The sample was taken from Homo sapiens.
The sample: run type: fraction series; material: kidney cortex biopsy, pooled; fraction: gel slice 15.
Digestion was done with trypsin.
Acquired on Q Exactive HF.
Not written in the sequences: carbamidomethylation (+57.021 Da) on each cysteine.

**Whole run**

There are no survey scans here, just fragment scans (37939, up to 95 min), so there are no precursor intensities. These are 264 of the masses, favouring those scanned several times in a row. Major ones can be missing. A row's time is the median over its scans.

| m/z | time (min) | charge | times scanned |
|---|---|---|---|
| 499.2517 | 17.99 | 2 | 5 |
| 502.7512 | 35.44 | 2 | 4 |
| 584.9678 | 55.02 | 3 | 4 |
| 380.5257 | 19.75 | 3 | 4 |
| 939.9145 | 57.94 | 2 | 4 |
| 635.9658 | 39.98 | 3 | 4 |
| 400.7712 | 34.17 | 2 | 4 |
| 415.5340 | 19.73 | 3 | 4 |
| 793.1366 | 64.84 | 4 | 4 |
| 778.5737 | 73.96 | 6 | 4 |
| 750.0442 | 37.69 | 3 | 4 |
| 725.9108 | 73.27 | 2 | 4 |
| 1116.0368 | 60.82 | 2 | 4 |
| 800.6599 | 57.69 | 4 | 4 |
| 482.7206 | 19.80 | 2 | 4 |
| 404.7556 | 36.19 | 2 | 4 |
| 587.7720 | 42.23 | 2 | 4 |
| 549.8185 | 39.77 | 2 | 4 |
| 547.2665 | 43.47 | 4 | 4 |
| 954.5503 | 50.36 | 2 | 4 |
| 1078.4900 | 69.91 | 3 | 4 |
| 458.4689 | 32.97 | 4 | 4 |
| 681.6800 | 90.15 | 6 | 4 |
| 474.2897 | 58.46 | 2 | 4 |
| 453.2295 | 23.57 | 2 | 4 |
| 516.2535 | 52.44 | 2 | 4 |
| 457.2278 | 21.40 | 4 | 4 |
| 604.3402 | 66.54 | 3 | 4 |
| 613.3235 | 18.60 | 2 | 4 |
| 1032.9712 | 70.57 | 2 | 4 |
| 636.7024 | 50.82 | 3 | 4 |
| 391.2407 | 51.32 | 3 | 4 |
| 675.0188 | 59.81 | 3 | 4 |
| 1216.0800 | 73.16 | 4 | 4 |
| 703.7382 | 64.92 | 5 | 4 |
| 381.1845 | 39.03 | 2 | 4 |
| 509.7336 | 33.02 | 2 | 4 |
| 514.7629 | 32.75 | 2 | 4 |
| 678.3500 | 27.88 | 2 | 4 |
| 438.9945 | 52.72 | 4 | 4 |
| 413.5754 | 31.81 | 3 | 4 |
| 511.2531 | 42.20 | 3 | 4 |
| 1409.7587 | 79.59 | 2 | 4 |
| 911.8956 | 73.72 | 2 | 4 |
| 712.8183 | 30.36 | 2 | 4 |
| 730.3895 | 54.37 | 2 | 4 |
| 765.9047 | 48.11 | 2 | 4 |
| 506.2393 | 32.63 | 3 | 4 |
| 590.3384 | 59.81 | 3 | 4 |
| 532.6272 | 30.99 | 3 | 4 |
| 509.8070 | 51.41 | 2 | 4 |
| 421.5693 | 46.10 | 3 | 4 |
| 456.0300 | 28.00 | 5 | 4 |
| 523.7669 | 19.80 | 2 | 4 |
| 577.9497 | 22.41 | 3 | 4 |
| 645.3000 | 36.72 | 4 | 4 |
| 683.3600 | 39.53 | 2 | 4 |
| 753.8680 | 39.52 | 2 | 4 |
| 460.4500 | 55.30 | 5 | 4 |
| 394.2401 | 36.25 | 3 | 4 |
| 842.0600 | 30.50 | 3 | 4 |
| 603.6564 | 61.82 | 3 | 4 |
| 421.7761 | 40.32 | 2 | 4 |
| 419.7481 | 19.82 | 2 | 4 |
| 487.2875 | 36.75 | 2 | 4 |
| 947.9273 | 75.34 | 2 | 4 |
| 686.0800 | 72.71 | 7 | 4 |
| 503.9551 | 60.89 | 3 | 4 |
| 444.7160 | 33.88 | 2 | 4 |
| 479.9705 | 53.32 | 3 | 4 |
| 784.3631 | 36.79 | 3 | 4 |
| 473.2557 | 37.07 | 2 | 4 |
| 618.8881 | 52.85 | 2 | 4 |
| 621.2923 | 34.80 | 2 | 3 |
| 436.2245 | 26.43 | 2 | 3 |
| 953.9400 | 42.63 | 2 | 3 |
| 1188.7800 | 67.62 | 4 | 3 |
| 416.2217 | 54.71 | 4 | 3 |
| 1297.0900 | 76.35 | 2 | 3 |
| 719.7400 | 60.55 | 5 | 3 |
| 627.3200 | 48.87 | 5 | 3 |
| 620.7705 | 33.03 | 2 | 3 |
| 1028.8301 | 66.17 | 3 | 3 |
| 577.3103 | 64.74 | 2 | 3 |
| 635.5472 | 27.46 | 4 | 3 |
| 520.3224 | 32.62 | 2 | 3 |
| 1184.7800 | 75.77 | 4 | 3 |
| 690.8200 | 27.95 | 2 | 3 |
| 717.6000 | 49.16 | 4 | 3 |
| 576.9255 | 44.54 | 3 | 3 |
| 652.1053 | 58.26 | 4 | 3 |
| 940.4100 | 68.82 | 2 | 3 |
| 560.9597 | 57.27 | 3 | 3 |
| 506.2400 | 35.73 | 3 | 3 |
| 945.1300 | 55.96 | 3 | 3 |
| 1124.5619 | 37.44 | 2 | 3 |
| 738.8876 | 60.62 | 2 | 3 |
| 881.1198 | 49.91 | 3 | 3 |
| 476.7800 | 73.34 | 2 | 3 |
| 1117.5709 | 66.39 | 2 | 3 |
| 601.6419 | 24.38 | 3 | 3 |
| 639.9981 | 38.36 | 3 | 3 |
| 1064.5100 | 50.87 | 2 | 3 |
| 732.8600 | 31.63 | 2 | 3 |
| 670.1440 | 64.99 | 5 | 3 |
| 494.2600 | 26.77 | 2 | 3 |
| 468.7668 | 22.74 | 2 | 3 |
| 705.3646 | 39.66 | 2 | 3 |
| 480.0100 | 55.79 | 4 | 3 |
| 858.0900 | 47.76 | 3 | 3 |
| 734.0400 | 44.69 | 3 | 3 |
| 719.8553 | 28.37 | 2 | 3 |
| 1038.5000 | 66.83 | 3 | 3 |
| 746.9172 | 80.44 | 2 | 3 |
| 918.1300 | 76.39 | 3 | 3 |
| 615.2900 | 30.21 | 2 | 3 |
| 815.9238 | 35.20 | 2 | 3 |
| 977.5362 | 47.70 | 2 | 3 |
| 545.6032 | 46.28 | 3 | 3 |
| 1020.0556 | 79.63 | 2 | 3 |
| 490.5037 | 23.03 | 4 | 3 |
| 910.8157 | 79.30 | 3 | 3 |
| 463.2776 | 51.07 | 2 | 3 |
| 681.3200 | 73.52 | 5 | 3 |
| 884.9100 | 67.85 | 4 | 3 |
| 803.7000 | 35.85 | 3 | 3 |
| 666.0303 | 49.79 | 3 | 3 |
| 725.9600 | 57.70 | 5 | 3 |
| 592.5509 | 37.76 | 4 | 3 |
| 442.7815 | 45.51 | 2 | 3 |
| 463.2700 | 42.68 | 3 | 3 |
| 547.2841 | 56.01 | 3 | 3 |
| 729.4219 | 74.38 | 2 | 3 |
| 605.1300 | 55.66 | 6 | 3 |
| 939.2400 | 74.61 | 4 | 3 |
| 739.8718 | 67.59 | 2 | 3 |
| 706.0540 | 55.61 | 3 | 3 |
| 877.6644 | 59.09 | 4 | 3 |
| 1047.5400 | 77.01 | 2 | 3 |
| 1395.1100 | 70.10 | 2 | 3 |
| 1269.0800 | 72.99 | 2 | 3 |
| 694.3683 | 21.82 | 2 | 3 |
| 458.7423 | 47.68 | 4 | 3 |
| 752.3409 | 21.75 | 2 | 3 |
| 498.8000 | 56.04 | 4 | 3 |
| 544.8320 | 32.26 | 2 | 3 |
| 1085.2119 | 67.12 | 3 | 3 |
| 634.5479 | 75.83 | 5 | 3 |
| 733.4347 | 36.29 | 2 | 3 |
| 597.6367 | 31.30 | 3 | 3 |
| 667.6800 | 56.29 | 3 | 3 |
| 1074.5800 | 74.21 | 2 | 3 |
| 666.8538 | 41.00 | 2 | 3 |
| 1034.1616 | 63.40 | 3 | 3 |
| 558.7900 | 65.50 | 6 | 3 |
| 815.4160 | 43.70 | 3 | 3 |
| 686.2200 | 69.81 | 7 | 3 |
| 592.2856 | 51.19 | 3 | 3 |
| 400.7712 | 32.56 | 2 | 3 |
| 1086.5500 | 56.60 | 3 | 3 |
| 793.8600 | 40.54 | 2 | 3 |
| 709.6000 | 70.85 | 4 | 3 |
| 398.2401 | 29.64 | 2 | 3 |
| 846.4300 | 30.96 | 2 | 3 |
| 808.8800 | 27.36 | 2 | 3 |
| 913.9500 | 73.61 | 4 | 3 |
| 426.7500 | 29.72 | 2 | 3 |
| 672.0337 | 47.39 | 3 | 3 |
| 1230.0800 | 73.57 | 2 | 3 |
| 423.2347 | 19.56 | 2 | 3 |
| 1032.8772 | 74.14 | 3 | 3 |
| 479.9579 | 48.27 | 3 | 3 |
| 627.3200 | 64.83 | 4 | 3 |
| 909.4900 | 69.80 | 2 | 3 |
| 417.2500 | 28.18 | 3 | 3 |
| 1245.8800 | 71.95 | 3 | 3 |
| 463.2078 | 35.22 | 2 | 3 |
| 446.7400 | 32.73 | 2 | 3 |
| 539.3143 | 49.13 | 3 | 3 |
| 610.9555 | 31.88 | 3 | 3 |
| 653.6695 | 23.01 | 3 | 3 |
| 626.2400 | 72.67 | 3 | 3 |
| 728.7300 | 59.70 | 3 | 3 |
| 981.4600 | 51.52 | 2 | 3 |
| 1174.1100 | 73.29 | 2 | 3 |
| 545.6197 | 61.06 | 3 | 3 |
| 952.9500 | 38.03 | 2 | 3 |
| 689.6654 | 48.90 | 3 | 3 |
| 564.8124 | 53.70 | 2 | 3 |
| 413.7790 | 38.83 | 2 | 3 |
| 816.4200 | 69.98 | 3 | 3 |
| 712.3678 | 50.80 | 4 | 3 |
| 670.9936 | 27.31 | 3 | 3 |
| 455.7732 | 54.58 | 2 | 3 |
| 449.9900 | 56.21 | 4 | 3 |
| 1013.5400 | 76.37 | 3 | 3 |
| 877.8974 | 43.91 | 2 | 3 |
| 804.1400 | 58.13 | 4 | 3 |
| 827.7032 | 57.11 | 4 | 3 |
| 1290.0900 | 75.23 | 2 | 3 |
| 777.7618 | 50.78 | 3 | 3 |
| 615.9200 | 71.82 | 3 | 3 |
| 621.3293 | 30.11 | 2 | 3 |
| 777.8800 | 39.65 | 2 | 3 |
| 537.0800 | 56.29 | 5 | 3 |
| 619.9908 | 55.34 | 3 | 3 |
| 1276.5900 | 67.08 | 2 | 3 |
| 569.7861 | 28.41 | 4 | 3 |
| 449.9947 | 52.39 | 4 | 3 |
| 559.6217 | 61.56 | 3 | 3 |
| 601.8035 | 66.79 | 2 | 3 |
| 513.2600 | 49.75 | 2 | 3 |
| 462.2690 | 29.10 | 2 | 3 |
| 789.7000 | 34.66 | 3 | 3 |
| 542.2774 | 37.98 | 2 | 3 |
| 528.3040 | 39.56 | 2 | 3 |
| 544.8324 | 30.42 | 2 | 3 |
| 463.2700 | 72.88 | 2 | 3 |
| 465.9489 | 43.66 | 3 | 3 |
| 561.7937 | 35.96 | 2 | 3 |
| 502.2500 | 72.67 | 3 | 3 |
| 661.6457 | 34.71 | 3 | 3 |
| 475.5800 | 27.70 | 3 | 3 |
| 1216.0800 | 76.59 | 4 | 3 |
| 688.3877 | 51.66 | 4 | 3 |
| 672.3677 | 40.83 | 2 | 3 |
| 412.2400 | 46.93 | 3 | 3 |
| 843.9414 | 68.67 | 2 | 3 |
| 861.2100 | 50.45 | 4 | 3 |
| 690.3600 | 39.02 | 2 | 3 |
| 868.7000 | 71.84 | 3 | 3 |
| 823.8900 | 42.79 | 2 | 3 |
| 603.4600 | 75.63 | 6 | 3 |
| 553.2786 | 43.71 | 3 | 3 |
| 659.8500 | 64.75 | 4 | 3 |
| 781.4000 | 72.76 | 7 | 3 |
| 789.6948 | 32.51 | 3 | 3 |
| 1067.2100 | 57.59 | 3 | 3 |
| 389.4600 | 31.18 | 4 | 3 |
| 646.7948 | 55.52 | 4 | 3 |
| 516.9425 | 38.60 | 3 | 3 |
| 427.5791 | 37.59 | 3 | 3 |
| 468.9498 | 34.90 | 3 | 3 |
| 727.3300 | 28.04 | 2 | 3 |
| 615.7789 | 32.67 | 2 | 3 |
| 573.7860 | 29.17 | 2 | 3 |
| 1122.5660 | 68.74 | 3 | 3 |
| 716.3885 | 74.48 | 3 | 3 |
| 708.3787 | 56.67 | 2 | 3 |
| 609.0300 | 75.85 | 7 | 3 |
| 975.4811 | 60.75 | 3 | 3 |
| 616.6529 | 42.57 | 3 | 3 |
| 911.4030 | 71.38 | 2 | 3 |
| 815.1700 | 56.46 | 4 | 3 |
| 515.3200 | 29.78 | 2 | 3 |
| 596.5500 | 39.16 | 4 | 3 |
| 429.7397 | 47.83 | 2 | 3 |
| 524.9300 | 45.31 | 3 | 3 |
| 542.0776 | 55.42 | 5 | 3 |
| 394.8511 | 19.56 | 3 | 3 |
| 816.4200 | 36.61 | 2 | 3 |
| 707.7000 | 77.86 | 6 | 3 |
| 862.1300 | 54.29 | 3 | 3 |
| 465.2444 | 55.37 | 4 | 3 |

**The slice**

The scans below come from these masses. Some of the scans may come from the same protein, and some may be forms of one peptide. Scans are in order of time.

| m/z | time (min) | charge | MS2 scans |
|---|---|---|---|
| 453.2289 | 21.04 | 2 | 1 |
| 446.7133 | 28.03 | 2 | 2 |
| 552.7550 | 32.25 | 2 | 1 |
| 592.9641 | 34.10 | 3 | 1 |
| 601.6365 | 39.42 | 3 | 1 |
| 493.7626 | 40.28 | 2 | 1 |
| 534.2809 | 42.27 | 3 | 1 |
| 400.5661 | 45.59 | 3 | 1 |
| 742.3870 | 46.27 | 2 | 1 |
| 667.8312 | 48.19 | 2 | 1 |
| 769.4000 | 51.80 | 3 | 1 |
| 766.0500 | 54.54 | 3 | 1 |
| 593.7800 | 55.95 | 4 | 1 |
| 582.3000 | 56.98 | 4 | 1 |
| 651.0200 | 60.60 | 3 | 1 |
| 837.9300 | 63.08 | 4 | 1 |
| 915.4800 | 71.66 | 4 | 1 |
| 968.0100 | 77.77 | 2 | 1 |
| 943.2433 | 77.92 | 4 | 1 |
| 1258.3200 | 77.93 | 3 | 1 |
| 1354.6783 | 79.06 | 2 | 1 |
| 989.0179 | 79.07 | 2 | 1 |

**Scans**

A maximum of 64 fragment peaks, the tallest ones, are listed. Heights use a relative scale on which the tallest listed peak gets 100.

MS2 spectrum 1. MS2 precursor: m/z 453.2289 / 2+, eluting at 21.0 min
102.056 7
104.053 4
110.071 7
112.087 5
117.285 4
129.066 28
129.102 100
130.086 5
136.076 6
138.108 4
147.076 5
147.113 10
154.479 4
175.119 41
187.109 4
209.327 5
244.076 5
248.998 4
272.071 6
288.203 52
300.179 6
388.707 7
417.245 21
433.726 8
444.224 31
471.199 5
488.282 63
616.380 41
Peak labels:
* 175.119 = y1
* 288.203 = y2
* 417.245 = y3
* 488.282 = y4
* 616.380 = y5
* 388.707 = y6^2
* 300.179 = y5-NH3^2
* 272.071 = b2-H2O
* 471.199 = b4-H2O
* 102.056 = a1
* 444.224 = precursor-H2O^2
* 112.087 = immonium R-NH3
Call: ECKAELR (99%)
Protein: Platelet-activating factor acetylhydrolase IB subunit beta (PAFAH1B1, P43034)

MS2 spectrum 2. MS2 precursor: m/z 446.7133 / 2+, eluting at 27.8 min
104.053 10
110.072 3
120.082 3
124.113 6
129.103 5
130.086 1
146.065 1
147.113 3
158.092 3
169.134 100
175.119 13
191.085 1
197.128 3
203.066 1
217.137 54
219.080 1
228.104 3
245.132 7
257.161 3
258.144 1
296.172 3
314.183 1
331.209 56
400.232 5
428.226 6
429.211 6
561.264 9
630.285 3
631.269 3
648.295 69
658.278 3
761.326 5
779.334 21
Peak labels:
* 175.119 = y1
* 561.264 = y4
* 648.295 = y5
* 779.334 = y6
* 245.132 = b2
* 158.092 = y1-NH3
* 630.285 = y5-H2O
* 631.269 = y5-NH3
* 761.326 = y6-H2O
* 217.137 = a2
* 191.085 = int(MS-CO)
* 219.080 = int(MS)
* 104.053 = immonium M
Call: IMSEQER (99%)
Protein: CCR4-NOT transcription complex subunit 6-like (CNOT6L, Q96LI5)

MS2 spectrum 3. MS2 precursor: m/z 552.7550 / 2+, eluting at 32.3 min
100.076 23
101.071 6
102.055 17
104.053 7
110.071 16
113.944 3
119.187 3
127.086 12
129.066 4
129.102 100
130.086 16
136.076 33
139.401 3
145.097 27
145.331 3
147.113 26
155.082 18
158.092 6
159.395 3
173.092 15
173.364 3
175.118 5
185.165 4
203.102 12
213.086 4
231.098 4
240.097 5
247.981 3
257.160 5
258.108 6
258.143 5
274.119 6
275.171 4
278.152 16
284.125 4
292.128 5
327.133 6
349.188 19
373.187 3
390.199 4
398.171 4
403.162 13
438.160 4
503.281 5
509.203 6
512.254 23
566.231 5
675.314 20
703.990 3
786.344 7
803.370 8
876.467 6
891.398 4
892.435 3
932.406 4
Peak labels:
* 147.113 = y1
* 278.152 = y2
* 349.188 = y3
* 512.254 = y4
* 675.314 = y5
* 803.370 = y6
* 932.406 = y7
* 173.092 = b2
* 129.102 = y1-H2O
* 130.086 = y1-NH3
* 786.344 = y6-NH3
* 155.082 = b2-H2O
* 284.125 = b3-H2O
* 145.097 = a2
* 203.102 = int(TE-CO)
* 213.086 = int(TE-H2O)
* 231.098 = int(TE)
* 240.097 = int(EQ-H2O)
* 258.108 = int(EQ)
* 292.128 = int(QY)
* 327.133 = int(YY)
* 398.171 = int(YYA)
* 101.071 = immonium Q
* 102.055 = immonium E
* 104.053 = immonium M
* 136.076 = immonium Y
Call: ATEQYYAMK (99%)
Protein: cAMP-dependent protein kinase catalytic subunit beta (PRKACB, P22694)

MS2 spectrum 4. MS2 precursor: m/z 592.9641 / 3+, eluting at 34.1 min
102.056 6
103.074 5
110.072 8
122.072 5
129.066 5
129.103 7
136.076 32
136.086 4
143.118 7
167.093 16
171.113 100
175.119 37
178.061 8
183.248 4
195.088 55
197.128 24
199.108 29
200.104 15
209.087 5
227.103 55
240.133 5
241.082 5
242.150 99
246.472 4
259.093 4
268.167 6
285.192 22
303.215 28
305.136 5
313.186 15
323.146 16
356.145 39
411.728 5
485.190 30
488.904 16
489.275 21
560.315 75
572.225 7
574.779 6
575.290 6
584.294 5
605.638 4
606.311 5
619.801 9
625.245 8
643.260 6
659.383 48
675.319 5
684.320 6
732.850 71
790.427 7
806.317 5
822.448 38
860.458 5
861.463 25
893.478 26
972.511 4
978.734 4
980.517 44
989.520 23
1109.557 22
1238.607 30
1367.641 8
Peak labels:
* 175.119 = y1
* 303.215 = y2
* 489.275 = y4
* 560.315 = y5
* 659.383 = y6
* 822.448 = y7
* 411.728 = y7^2
* 893.478 = y8
* 980.517 = y9
* 1109.557 = y10
* 1238.607 = y11
* 619.801 = y11^2
* 1367.641 = y12
* 684.320 = y12^2
* 732.850 = y13^2
* 171.113 = b2
* 242.150 = b3
* 313.186 = b4
* 675.319 = y12-H2O^2
* 143.118 = a2
* 285.192 = a4
* 129.066 = int(GA)
* 199.108 = int(PE-CO)
* 200.104 = int(GAA)
* 227.103 = int(PE)
* 240.133 = int(AAP)
* 241.082 = int(EE-H2O)
* 259.093 = int(EE)
* 356.145 = int(PEE)
* 485.190 = int(PEEE)
* 643.260 = int(PEEESA)
* 102.056 = immonium E
* 136.076 = immonium Y
Call: LGAAPEEESAYVAGEKR (99%)
Protein: NSFL1 cofactor p47 (NSFL1C, Q9UNZ2)

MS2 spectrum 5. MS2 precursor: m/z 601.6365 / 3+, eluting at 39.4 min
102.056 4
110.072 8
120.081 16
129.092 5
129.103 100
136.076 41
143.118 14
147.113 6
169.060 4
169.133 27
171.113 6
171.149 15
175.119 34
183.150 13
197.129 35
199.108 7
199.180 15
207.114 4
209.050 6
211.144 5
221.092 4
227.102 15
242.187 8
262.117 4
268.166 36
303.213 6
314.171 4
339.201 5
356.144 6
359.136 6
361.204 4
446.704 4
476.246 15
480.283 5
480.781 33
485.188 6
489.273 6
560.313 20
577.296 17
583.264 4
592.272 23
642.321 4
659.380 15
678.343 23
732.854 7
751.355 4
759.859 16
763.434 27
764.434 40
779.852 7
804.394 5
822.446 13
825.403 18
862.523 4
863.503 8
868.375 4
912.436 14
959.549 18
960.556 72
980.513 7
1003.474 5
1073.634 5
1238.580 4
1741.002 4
Against scan 4, this peptide measures about 26.02 Da heavier. Shared peaks include scan 4's y2, y4, y5, y6, y7, y9, y11 and y13^2. Shifted by that mass: scan 4's b2 to 197.129, b3 to 268.166, b4 to 339.201.
Peak labels:
* 175.119 = y1
* 303.213 = y2
* 489.273 = y4
* 560.313 = y5
* 659.380 = y6
* 822.446 = y7
* 980.513 = y9
* 1238.580 = y11
* 732.854 = y13^2
* 197.129 = b2
* 268.166 = b3
* 339.201 = b4
* 759.859 = y14-NH3^2
* 169.133 = a2
* 356.144 = int(PEE)
* 485.188 = int(PEEE)
* 102.056 = immonium E
* 136.076 = immonium Y
Call: [Delta:H(2)C(2)]-LGAAPEEESAYVAGEKR (85%)
Protein: NSFL1 cofactor p47 (NSFL1C, Q9UNZ2)

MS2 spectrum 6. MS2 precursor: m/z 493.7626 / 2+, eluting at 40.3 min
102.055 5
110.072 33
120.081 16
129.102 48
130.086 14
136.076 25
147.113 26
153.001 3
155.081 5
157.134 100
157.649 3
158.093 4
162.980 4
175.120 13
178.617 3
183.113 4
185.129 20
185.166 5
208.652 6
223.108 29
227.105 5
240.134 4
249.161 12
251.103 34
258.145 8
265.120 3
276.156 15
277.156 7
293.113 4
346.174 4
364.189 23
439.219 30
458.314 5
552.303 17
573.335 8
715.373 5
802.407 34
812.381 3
Peak labels:
* 147.113 = y1
* 276.156 = y2
* 439.219 = y3
* 552.303 = y4
* 715.373 = y5
* 802.407 = y6
* 185.129 = b2
* 129.102 = y1-H2O
* 130.086 = y1-NH3
* 258.145 = y2-H2O
* 157.134 = a2
* 223.108 = int(SY-CO)
* 249.161 = int(YL-CO)
* 251.103 = int(SY)
* 265.120 = int(YE-CO)
* 277.156 = int(YL)
* 293.113 = int(YE)
* 346.174 = int(LSY-H2O)
* 364.189 = int(LSY)
* 102.055 = immonium E
* 136.076 = immonium Y
Call: ALSYLYEK (99%)
Protein: Kynurenine--oxoglutarate transaminase 3 (KYAT3, Q6YP21)

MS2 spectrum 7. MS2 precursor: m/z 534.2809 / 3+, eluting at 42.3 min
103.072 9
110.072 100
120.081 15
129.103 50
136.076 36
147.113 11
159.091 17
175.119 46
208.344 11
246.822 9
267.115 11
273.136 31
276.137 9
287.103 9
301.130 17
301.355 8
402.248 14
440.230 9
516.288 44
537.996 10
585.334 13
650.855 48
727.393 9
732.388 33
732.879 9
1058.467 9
Peak labels:
* 175.119 = y1
* 585.334 = y10^2
* 650.855 = y11^2
* 732.388 = y12^2
* 301.130 = b2
* 110.072 = immonium H
* 136.076 = immonium Y
Call: HYMITLEVPARDR (90%)
Protein: Mitochondrial chaperone BCS1 (BCS1L, Q9Y276)

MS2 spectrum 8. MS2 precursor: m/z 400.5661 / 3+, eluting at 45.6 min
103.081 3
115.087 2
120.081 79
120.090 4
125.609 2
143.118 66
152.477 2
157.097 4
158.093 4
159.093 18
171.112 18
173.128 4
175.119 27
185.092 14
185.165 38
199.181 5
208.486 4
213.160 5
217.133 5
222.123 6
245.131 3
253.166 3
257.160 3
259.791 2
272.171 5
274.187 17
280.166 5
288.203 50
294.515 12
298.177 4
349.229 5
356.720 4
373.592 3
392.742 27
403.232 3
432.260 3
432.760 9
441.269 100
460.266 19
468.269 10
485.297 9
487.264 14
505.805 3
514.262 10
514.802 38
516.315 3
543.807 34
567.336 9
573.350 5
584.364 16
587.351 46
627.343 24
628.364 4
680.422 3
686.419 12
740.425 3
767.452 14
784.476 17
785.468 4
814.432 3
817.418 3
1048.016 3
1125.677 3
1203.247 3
Peak labels:
* 175.119 = y1
* 274.187 = y2
* 460.266 = y3
* 573.350 = y4
* 817.418 = y6
* 487.264 = y7^2
* 543.807 = y8^2
* 627.343 = b5
* 740.425 = b6
* 158.093 = y1-NH3
* 257.160 = y2-NH3
* 222.123 = y3-NH3^2
* 199.181 = a2
* 514.262 = int(LRED)
* 159.093 = immonium W
Call: LLREDLWVR (90%)
Protein: N-acetylglucosamine-6-phosphate deacetylase (AMDHD2, Q9Y303)

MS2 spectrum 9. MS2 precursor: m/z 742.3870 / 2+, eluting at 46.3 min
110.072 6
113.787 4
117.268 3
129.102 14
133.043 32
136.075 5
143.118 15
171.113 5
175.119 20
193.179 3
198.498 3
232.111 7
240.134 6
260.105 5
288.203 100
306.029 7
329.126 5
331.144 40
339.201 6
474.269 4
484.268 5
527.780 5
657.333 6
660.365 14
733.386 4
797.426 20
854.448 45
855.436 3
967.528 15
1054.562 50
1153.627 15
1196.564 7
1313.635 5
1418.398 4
Peak labels:
* 175.119 = y1
* 288.203 = y2
* 474.269 = y4
* 660.365 = y6
* 797.426 = y7
* 854.448 = y8
* 967.528 = y9
* 484.268 = y9^2
* 1054.562 = y10
* 527.780 = y10^2
* 1153.627 = y11
* 657.333 = y12^2
* 171.113 = b2
* 331.144 = b3
* 1196.564 = b12
* 143.118 = a2
* 733.386 = precursor-H2O^2
* 232.111 = int(CV-CO)
* 260.105 = int(CV)
* 110.072 = immonium H
* 133.043 = immonium C(cam)
Call: GICVSLGHSVADLR (99%)
Protein: N-acetylglucosamine-6-phosphate deacetylase (AMDHD2, Q9Y303)

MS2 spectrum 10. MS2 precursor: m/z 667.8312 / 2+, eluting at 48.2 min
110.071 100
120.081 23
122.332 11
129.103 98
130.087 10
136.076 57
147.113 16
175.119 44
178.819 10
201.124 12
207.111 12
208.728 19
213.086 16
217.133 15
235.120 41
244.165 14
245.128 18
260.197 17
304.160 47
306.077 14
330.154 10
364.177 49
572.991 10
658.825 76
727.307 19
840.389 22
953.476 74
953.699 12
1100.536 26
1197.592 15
Peak labels:
* 175.119 = y1
* 304.160 = y2
* 727.307 = y5
* 840.389 = y6
* 953.476 = y7
* 1100.536 = y8
* 1197.592 = y9
* 235.120 = b2
* 364.177 = b3-H2O
* 658.825 = precursor-H2O^2
* 217.133 = int(PF-CO)
* 245.128 = int(PF)
* 110.071 = immonium H
* 120.081 = immonium F
* 136.076 = immonium Y
Call: HPFILMYEER (99%)
Protein: Dual specificity mitogen-activated protein kinase kinase 4 (MAP2K4, P45985)

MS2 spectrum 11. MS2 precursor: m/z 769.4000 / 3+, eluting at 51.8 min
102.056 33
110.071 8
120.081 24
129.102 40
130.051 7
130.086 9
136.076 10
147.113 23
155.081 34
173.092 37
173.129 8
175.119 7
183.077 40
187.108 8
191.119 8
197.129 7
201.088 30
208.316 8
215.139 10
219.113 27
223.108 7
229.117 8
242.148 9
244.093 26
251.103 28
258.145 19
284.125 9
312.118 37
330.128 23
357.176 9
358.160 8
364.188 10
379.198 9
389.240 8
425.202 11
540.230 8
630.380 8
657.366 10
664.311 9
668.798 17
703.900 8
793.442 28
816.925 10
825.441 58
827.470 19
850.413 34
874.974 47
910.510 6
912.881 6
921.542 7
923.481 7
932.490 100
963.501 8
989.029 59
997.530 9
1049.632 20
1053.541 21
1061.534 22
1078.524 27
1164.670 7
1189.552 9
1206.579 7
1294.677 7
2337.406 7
Peak labels:
* 147.113 = y1
* 389.240 = y3
* 630.380 = y6
* 793.442 = y7
* 921.542 = y8
* 1049.632 = y9
* 1164.670 = y10
* 703.900 = y12^2
* 825.441 = y14^2
* 874.974 = y15^2
* 932.490 = y16^2
* 989.029 = y17^2
* 1053.541 = y18^2
* 201.088 = b2
* 330.128 = b3
* 129.102 = y1-H2O
* 130.086 = y1-NH3
* 258.145 = y2-H2O
* 816.925 = y14-NH3^2
* 923.481 = y16-H2O^2
* 183.077 = b2-H2O
* 312.118 = b3-H2O
* 425.202 = b4-H2O
* 540.230 = b5-H2O
* 102.056 = a1
* 173.092 = a2
* 229.117 = int(LD)
* 242.148 = int(AGL)
* 244.093 = int(NE)
* 358.160 = int(ELD)
* 136.076 = immonium Y
Call: EAELDVNEELDKKYAGLLEK (99%)
Protein: Platelet-activating factor acetylhydrolase IB subunit beta (PAFAH1B1, P43034)

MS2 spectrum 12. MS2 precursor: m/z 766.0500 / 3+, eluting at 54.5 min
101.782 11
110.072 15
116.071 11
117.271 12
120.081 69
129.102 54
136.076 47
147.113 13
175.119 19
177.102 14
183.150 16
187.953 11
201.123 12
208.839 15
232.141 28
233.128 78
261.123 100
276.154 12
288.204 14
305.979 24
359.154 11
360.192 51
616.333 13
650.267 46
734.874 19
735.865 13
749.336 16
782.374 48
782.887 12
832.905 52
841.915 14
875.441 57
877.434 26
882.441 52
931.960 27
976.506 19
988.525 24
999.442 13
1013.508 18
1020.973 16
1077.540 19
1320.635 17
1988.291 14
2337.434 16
Peak labels:
* 175.119 = y1
* 650.267 = y4
* 749.336 = y5
* 877.434 = y6
* 976.506 = y7
* 1077.540 = y8
* 1320.635 = y10
* 782.374 = y13^2
* 832.905 = y14^2
* 882.441 = y15^2
* 931.960 = y16^2
* 1013.508 = y17^2
* 359.154 = int(GSVD)
* 360.192 = int(PYV)
* 136.076 = immonium Y
Call: TAPYVVTGSVDQTVKVWECR with an M+1 precursor (99%)
Protein: Platelet-activating factor acetylhydrolase IB subunit beta (PAFAH1B1, P43034)

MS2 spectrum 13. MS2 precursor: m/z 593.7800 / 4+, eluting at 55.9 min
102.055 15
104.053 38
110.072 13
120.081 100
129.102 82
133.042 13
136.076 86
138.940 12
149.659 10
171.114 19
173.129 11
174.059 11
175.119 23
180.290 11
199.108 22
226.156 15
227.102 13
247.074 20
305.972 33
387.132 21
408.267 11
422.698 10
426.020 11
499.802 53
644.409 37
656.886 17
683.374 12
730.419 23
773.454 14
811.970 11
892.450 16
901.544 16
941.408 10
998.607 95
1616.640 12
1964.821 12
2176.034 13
Peak labels:
* 175.119 = y1
* 644.409 = y5
* 773.454 = y6
* 901.544 = y7
* 998.607 = y8
* 499.802 = y8^2
* 656.886 = y11^2
* 730.419 = y12^2
* 247.074 = b2
* 199.108 = int(PE-CO)
* 226.156 = int(PK)
* 227.102 = int(PE)
* 387.132 = int(PEC)
* 102.055 = immonium E
* 104.053 = immonium M
* 120.081 = immonium F
* 133.042 = immonium C(cam)
* 136.076 = immonium Y
Call: MDDPECYFNSLPKELEVKR with an M+2 precursor (90%)
Protein: Kynurenine--oxoglutarate transaminase 3 (KYAT3, Q6YP21)

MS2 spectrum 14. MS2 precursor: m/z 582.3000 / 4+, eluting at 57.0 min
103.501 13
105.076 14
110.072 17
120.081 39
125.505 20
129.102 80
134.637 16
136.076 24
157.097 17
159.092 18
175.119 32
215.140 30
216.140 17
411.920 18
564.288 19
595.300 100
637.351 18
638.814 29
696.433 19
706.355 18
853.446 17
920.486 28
Peak labels:
* 175.119 = y1
* 637.351 = y4
* 595.300 = y9^2
* 638.814 = y10^2
* 853.446 = b7
* 110.072 = immonium H
* 120.081 = immonium F
* 136.076 = immonium Y
* 159.092 = immonium W
Call: ISTKFEFVPSPGNHFIWYR with an M+1 precursor (90%)
Protein: Mitochondrial chaperone BCS1 (BCS1L, Q9Y276)

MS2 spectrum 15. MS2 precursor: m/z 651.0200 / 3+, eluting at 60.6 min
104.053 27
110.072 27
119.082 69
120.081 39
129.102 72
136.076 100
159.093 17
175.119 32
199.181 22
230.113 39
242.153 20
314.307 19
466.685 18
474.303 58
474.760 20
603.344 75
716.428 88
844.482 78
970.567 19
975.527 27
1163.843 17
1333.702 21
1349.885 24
Peak labels:
* 175.119 = y1
* 474.303 = y4
* 603.344 = y5
* 716.428 = y6
* 844.482 = y7
* 975.527 = y8
* 129.102 = b2^2
* 104.053 = immonium M
* 136.076 = immonium Y
Call: KKQYEDALMQLESVLR (90%)
Protein: Cytochrome P450 20A1 (CYP20A1, Q6UW02)

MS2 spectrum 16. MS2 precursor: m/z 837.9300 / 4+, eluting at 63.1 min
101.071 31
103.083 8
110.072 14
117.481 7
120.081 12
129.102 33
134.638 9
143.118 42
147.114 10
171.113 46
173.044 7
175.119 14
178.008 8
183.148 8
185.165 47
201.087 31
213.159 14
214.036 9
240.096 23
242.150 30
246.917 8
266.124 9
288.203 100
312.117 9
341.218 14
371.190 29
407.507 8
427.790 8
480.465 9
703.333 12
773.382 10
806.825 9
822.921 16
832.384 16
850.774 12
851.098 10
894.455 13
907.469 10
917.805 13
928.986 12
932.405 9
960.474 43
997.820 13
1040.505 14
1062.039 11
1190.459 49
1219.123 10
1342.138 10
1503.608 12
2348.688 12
Peak labels:
* 175.119 = y1
* 288.203 = y2
* 703.333 = y6
* 832.384 = y7
* 960.474 = y8
* 773.382 = y14^2
* 822.921 = y15^2
* 928.986 = y17^2
* 1219.123 = y22^2
* 850.774 = y23^3
* 213.159 = b2
* 341.218 = b3
* 894.455 = b8-NH3
* 185.165 = a2
* 101.071 = immonium Q
* 110.072 = immonium H
Call: VLQQEAEIDSIHQLVVGATENIKEGNEDIR with an M+1 precursor (65%); else VLQQEAEIDSIHQ[Deamidated]LVVGATENIKEGNEDIR (15%); else VLQQ[Deamidated]EAEIDSIHQLVVGATENIKEGNEDIR (10%)
Protein: Syntaxin-18 (STX18, Q9P2W9)

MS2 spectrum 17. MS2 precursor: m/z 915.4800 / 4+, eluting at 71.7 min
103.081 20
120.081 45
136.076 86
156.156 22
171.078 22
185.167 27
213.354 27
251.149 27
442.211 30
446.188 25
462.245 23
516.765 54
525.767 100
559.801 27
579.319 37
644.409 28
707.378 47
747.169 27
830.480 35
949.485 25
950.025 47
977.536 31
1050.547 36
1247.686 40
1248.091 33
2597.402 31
Peak labels:
* 644.409 = y5
* 830.480 = y6
* 1247.686 = y10
* 950.025 = y16^2
* 251.149 = b2
* 579.319 = b5
* 707.378 = b6
* 949.485 = b8
* 1050.547 = b9
* 525.767 = b9^2
* 462.245 = b4-H2O
* 516.765 = b9-H2O^2
* 120.081 = immonium F
* 136.076 = immonium Y
Call: HLQTVQQNTIYTCATPLQEALAQAFWIDIKR with an M+1 precursor (90%)
Protein: Kynurenine--oxoglutarate transaminase 3 (KYAT3, Q6YP21)

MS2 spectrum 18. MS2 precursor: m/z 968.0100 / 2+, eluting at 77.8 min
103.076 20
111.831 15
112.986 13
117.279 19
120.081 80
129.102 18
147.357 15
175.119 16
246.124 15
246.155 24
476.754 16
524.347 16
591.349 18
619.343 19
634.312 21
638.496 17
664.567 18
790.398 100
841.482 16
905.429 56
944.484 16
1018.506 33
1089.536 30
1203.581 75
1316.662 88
Peak labels:
* 175.119 = y1
* 246.155 = y2
* 634.312 = y6
* 790.398 = y8
* 905.429 = y9
* 1018.506 = y10
* 1089.536 = y11
* 1203.581 = y12
* 1316.662 = y13
* 619.343 = b6
* 591.349 = a6
* 120.081 = immonium F
Call: LTFSGLLNALDGVASTEAR (99%)
Protein: Mitochondrial chaperone BCS1 (BCS1L, Q9Y276)

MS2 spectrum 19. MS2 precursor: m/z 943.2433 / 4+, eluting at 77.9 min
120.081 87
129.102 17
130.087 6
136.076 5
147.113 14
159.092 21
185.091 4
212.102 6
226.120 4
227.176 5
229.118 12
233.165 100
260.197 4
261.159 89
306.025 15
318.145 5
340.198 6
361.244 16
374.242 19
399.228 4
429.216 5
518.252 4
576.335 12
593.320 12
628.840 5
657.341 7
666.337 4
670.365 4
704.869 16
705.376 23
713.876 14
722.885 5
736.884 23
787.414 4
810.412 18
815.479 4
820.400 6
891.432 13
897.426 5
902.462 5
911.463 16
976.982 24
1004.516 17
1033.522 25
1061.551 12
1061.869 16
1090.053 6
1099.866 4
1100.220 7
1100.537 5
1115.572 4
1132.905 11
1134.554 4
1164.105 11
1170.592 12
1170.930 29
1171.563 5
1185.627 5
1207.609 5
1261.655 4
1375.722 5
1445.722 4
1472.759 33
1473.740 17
Peak labels:
* 147.113 = y1
* 260.197 = y2
* 361.244 = y3
* 576.335 = y5
* 705.376 = y6
* 820.400 = y7
* 891.432 = y8
* 1004.516 = y9
* 1261.655 = y11
* 1375.722 = y12
* 1472.759 = y13
* 736.884 = y13^2
* 810.412 = y14^2
* 911.463 = y16^2
* 976.982 = y17^2
* 1033.522 = y18^2
* 1090.053 = y19^2
* 1061.551 = y29^3
* 1132.905 = y31^3
* 1170.592 = y32^3
* 261.159 = b2
* 374.242 = b3
* 815.479 = b7
* 1185.627 = b11
* 593.320 = b11^2
* 628.840 = b12^2
* 722.885 = b14^2
* 1170.930 = b32^3
* 129.102 = y1-H2O
* 130.087 = y1-NH3
* 1115.572 = y10-H2O
* 902.462 = y16-H2O^2
* 670.365 = b13-H2O^2
* 713.876 = b14-H2O^2
* 787.414 = b15-H2O^2
* 233.165 = a2
* 212.102 = int(PN)
* 227.176 = int(IL)
* 340.198 = int(PNK)
* 120.081 = immonium F
Call: LFIVDARPAMAATSFILMTTFPNKELADESQTLK (99%)
Protein: NSFL1 cofactor p47 (NSFL1C, Q9UNZ2)

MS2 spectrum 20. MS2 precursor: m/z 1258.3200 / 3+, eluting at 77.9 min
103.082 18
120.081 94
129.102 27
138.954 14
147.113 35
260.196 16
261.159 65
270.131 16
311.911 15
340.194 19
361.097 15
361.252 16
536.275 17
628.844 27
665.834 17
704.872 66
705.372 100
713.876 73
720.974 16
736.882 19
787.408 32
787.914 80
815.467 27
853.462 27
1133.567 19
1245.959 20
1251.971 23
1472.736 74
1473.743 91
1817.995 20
Peak labels:
* 147.113 = y1
* 260.196 = y2
* 705.372 = y6
* 1133.567 = y10
* 736.882 = y13^2
* 261.159 = b2
* 815.467 = b7
* 628.844 = b12^2
* 1817.995 = b17
* 129.102 = y1-H2O
* 713.876 = b14-H2O^2
* 787.408 = b15-H2O^2
* 787.914 = b15-NH3^2
* 120.081 = immonium F
Call: LFIVDARPAMAATSFILMTTFPNKELADESQTLK with an M+3 precursor (65%); else LFIVDARPAMAATSFILMTTFPN[Deamidated]KELADESQTLK with an M+2 precursor (20%)
Deamidation and a 13C precursor both add about 1 Da.
Protein: NSFL1 cofactor p47 (NSFL1C, Q9UNZ2)

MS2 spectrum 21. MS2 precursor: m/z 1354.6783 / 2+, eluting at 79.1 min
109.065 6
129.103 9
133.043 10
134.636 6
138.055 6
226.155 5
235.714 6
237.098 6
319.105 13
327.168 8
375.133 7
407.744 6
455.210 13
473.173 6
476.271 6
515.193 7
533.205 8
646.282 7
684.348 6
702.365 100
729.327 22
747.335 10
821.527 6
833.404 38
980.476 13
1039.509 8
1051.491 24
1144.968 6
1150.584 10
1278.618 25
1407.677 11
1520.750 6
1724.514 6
Peak labels:
* 476.271 = y4
* 702.365 = y6
* 833.404 = y7
* 980.476 = y8
* 1150.584 = y10
* 1278.618 = y12
* 1407.677 = y13
* 1520.750 = y14
* 319.105 = b3
* 533.205 = b5
* 646.282 = b6
* 747.335 = b7
* 129.103 = y1-H2O
* 684.348 = y6-H2O
* 515.193 = b5-H2O
* 729.327 = b7-H2O
* 375.133 = int(CVD)
* 455.210 = int(PEDI)
* 133.043 = immonium C(cam)
Call: TGCVDLTITNLLEGAVAFMPEDITK (99%)
Protein: Lipid droplet-regulating VLDL assembly factor AUP1 (AUP1, Q9Y679)

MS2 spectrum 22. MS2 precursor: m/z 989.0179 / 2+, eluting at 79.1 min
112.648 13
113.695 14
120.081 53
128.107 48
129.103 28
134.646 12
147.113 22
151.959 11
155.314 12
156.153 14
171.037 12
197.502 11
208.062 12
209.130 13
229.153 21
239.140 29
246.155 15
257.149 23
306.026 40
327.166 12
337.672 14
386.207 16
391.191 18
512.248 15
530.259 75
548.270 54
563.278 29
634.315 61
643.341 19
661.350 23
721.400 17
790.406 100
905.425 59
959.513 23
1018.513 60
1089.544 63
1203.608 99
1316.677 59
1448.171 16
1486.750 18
Relative to scan 18, this peptide measures about 42.02 Da heavier. Shared peaks include scan 18's y2, y6, y8, y9, y10, y11 and y13. Moved by the same mass: scan 18's b6 to 661.350.
Peak labels:
* 246.155 = y2
* 563.278 = y5
* 634.315 = y6
* 790.406 = y8
* 905.425 = y9
* 1018.513 = y10
* 1089.544 = y11
* 1203.608 = y12
* 1316.677 = y13
* 257.149 = b2
* 548.270 = b5
* 661.350 = b6
* 959.513 = b9
* 239.140 = b2-H2O
* 386.207 = b3-H2O
* 530.259 = b5-H2O
* 643.341 = b6-H2O
* 128.107 = a1
* 229.153 = a2
* 120.081 = immonium F
Call: [Acetyl]-LTFSGLLNALDGVASTEAR (80%)
Protein: Mitochondrial chaperone BCS1 (BCS1L, Q9Y276), if the peptide is right

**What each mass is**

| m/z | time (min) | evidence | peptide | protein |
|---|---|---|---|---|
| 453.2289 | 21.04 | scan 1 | ECKAELR | PAFAH1B1 |
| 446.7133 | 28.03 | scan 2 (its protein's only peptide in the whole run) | IMSEQER | CNOT6L (rests on one peptide) |
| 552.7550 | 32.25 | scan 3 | ATEQYYAMK | PRKACB |
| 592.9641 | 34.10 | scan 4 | LGAAPEEESAYVAGEKR | NSFL1C |
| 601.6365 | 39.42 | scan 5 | [Delta:H(2)C(2)]-LGAAPEEESAYVAGEKR | NSFL1C |
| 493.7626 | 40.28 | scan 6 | ALSYLYEK | KYAT3 |
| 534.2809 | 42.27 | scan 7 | HYMITLEVPARDR | BCS1L |
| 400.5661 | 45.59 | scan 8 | LLREDLWVR | AMDHD2 |
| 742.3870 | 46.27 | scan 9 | GICVSLGHSVADLR | AMDHD2 |
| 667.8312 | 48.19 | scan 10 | HPFILMYEER | MAP2K4 |
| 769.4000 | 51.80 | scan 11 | EAELDVNEELDKKYAGLLEK | PAFAH1B1 |
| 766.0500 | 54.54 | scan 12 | TAPYVVTGSVDQTVKVWECR with an M+1 precursor | PAFAH1B1 |
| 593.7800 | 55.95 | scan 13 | MDDPECYFNSLPKELEVKR with an M+2 precursor | KYAT3 |
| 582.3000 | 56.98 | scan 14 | ISTKFEFVPSPGNHFIWYR with an M+1 precursor | BCS1L |
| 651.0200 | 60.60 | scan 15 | KKQYEDALMQLESVLR | CYP20A1 |
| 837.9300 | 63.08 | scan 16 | VLQQEAEIDSIHQLVVGATENIKEGNEDIR with an M+1 precursor (modification uncertain) | STX18 |
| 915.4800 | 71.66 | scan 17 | HLQTVQQNTIYTCATPLQEALAQAFWIDIKR with an M+1 precursor | KYAT3 |
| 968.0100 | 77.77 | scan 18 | LTFSGLLNALDGVASTEAR | BCS1L |
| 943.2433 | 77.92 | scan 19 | LFIVDARPAMAATSFILMTTFPNKELADESQTLK | NSFL1C |
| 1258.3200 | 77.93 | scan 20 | LFIVDARPAMAATSFILMTTFPNKELADESQTLK with an M+3 precursor (uncertain) | NSFL1C |
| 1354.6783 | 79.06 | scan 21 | TGCVDLTITNLLEGAVAFMPEDITK | AUP1 |
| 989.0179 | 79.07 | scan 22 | [Acetyl]-LTFSGLLNALDGVASTEAR (uncertain) | BCS1L, if the peptide is right |

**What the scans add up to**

- Scans 1, 11 and 12: 3 peptides of Platelet-activating factor acetylhydrolase IB subunit beta (PAFAH1B1, P43034). These scans cover residues 34-53, 267-273 and 391-410 of its 410 residues.
- Scans 4, 5, 19 and 20: 2 peptides of NSFL1 cofactor p47 (NSFL1C, Q9UNZ2). These scans cover residues 157-173 and 323-356 of its 370 residues.
- Scans 6, 13 and 17: 3 peptides of Kynurenine--oxoglutarate transaminase 3 (KYAT3, Q6YP21). These scans cover residues 109-116 and 301-350 of its 454 residues.
- Scans 7, 14 and 18: 3 peptides of Mitochondrial chaperone BCS1 (BCS1L, Q9Y276). These scans cover residues 46-58, 91-109 and 307-325 of its 419 residues. Scan 22 may belong here too.
- Scans 8 and 9: 2 peptides of N-acetylglucosamine-6-phosphate deacetylase (AMDHD2, Q9Y303). These scans cover residues 26-34 and 204-217 of its 409 residues.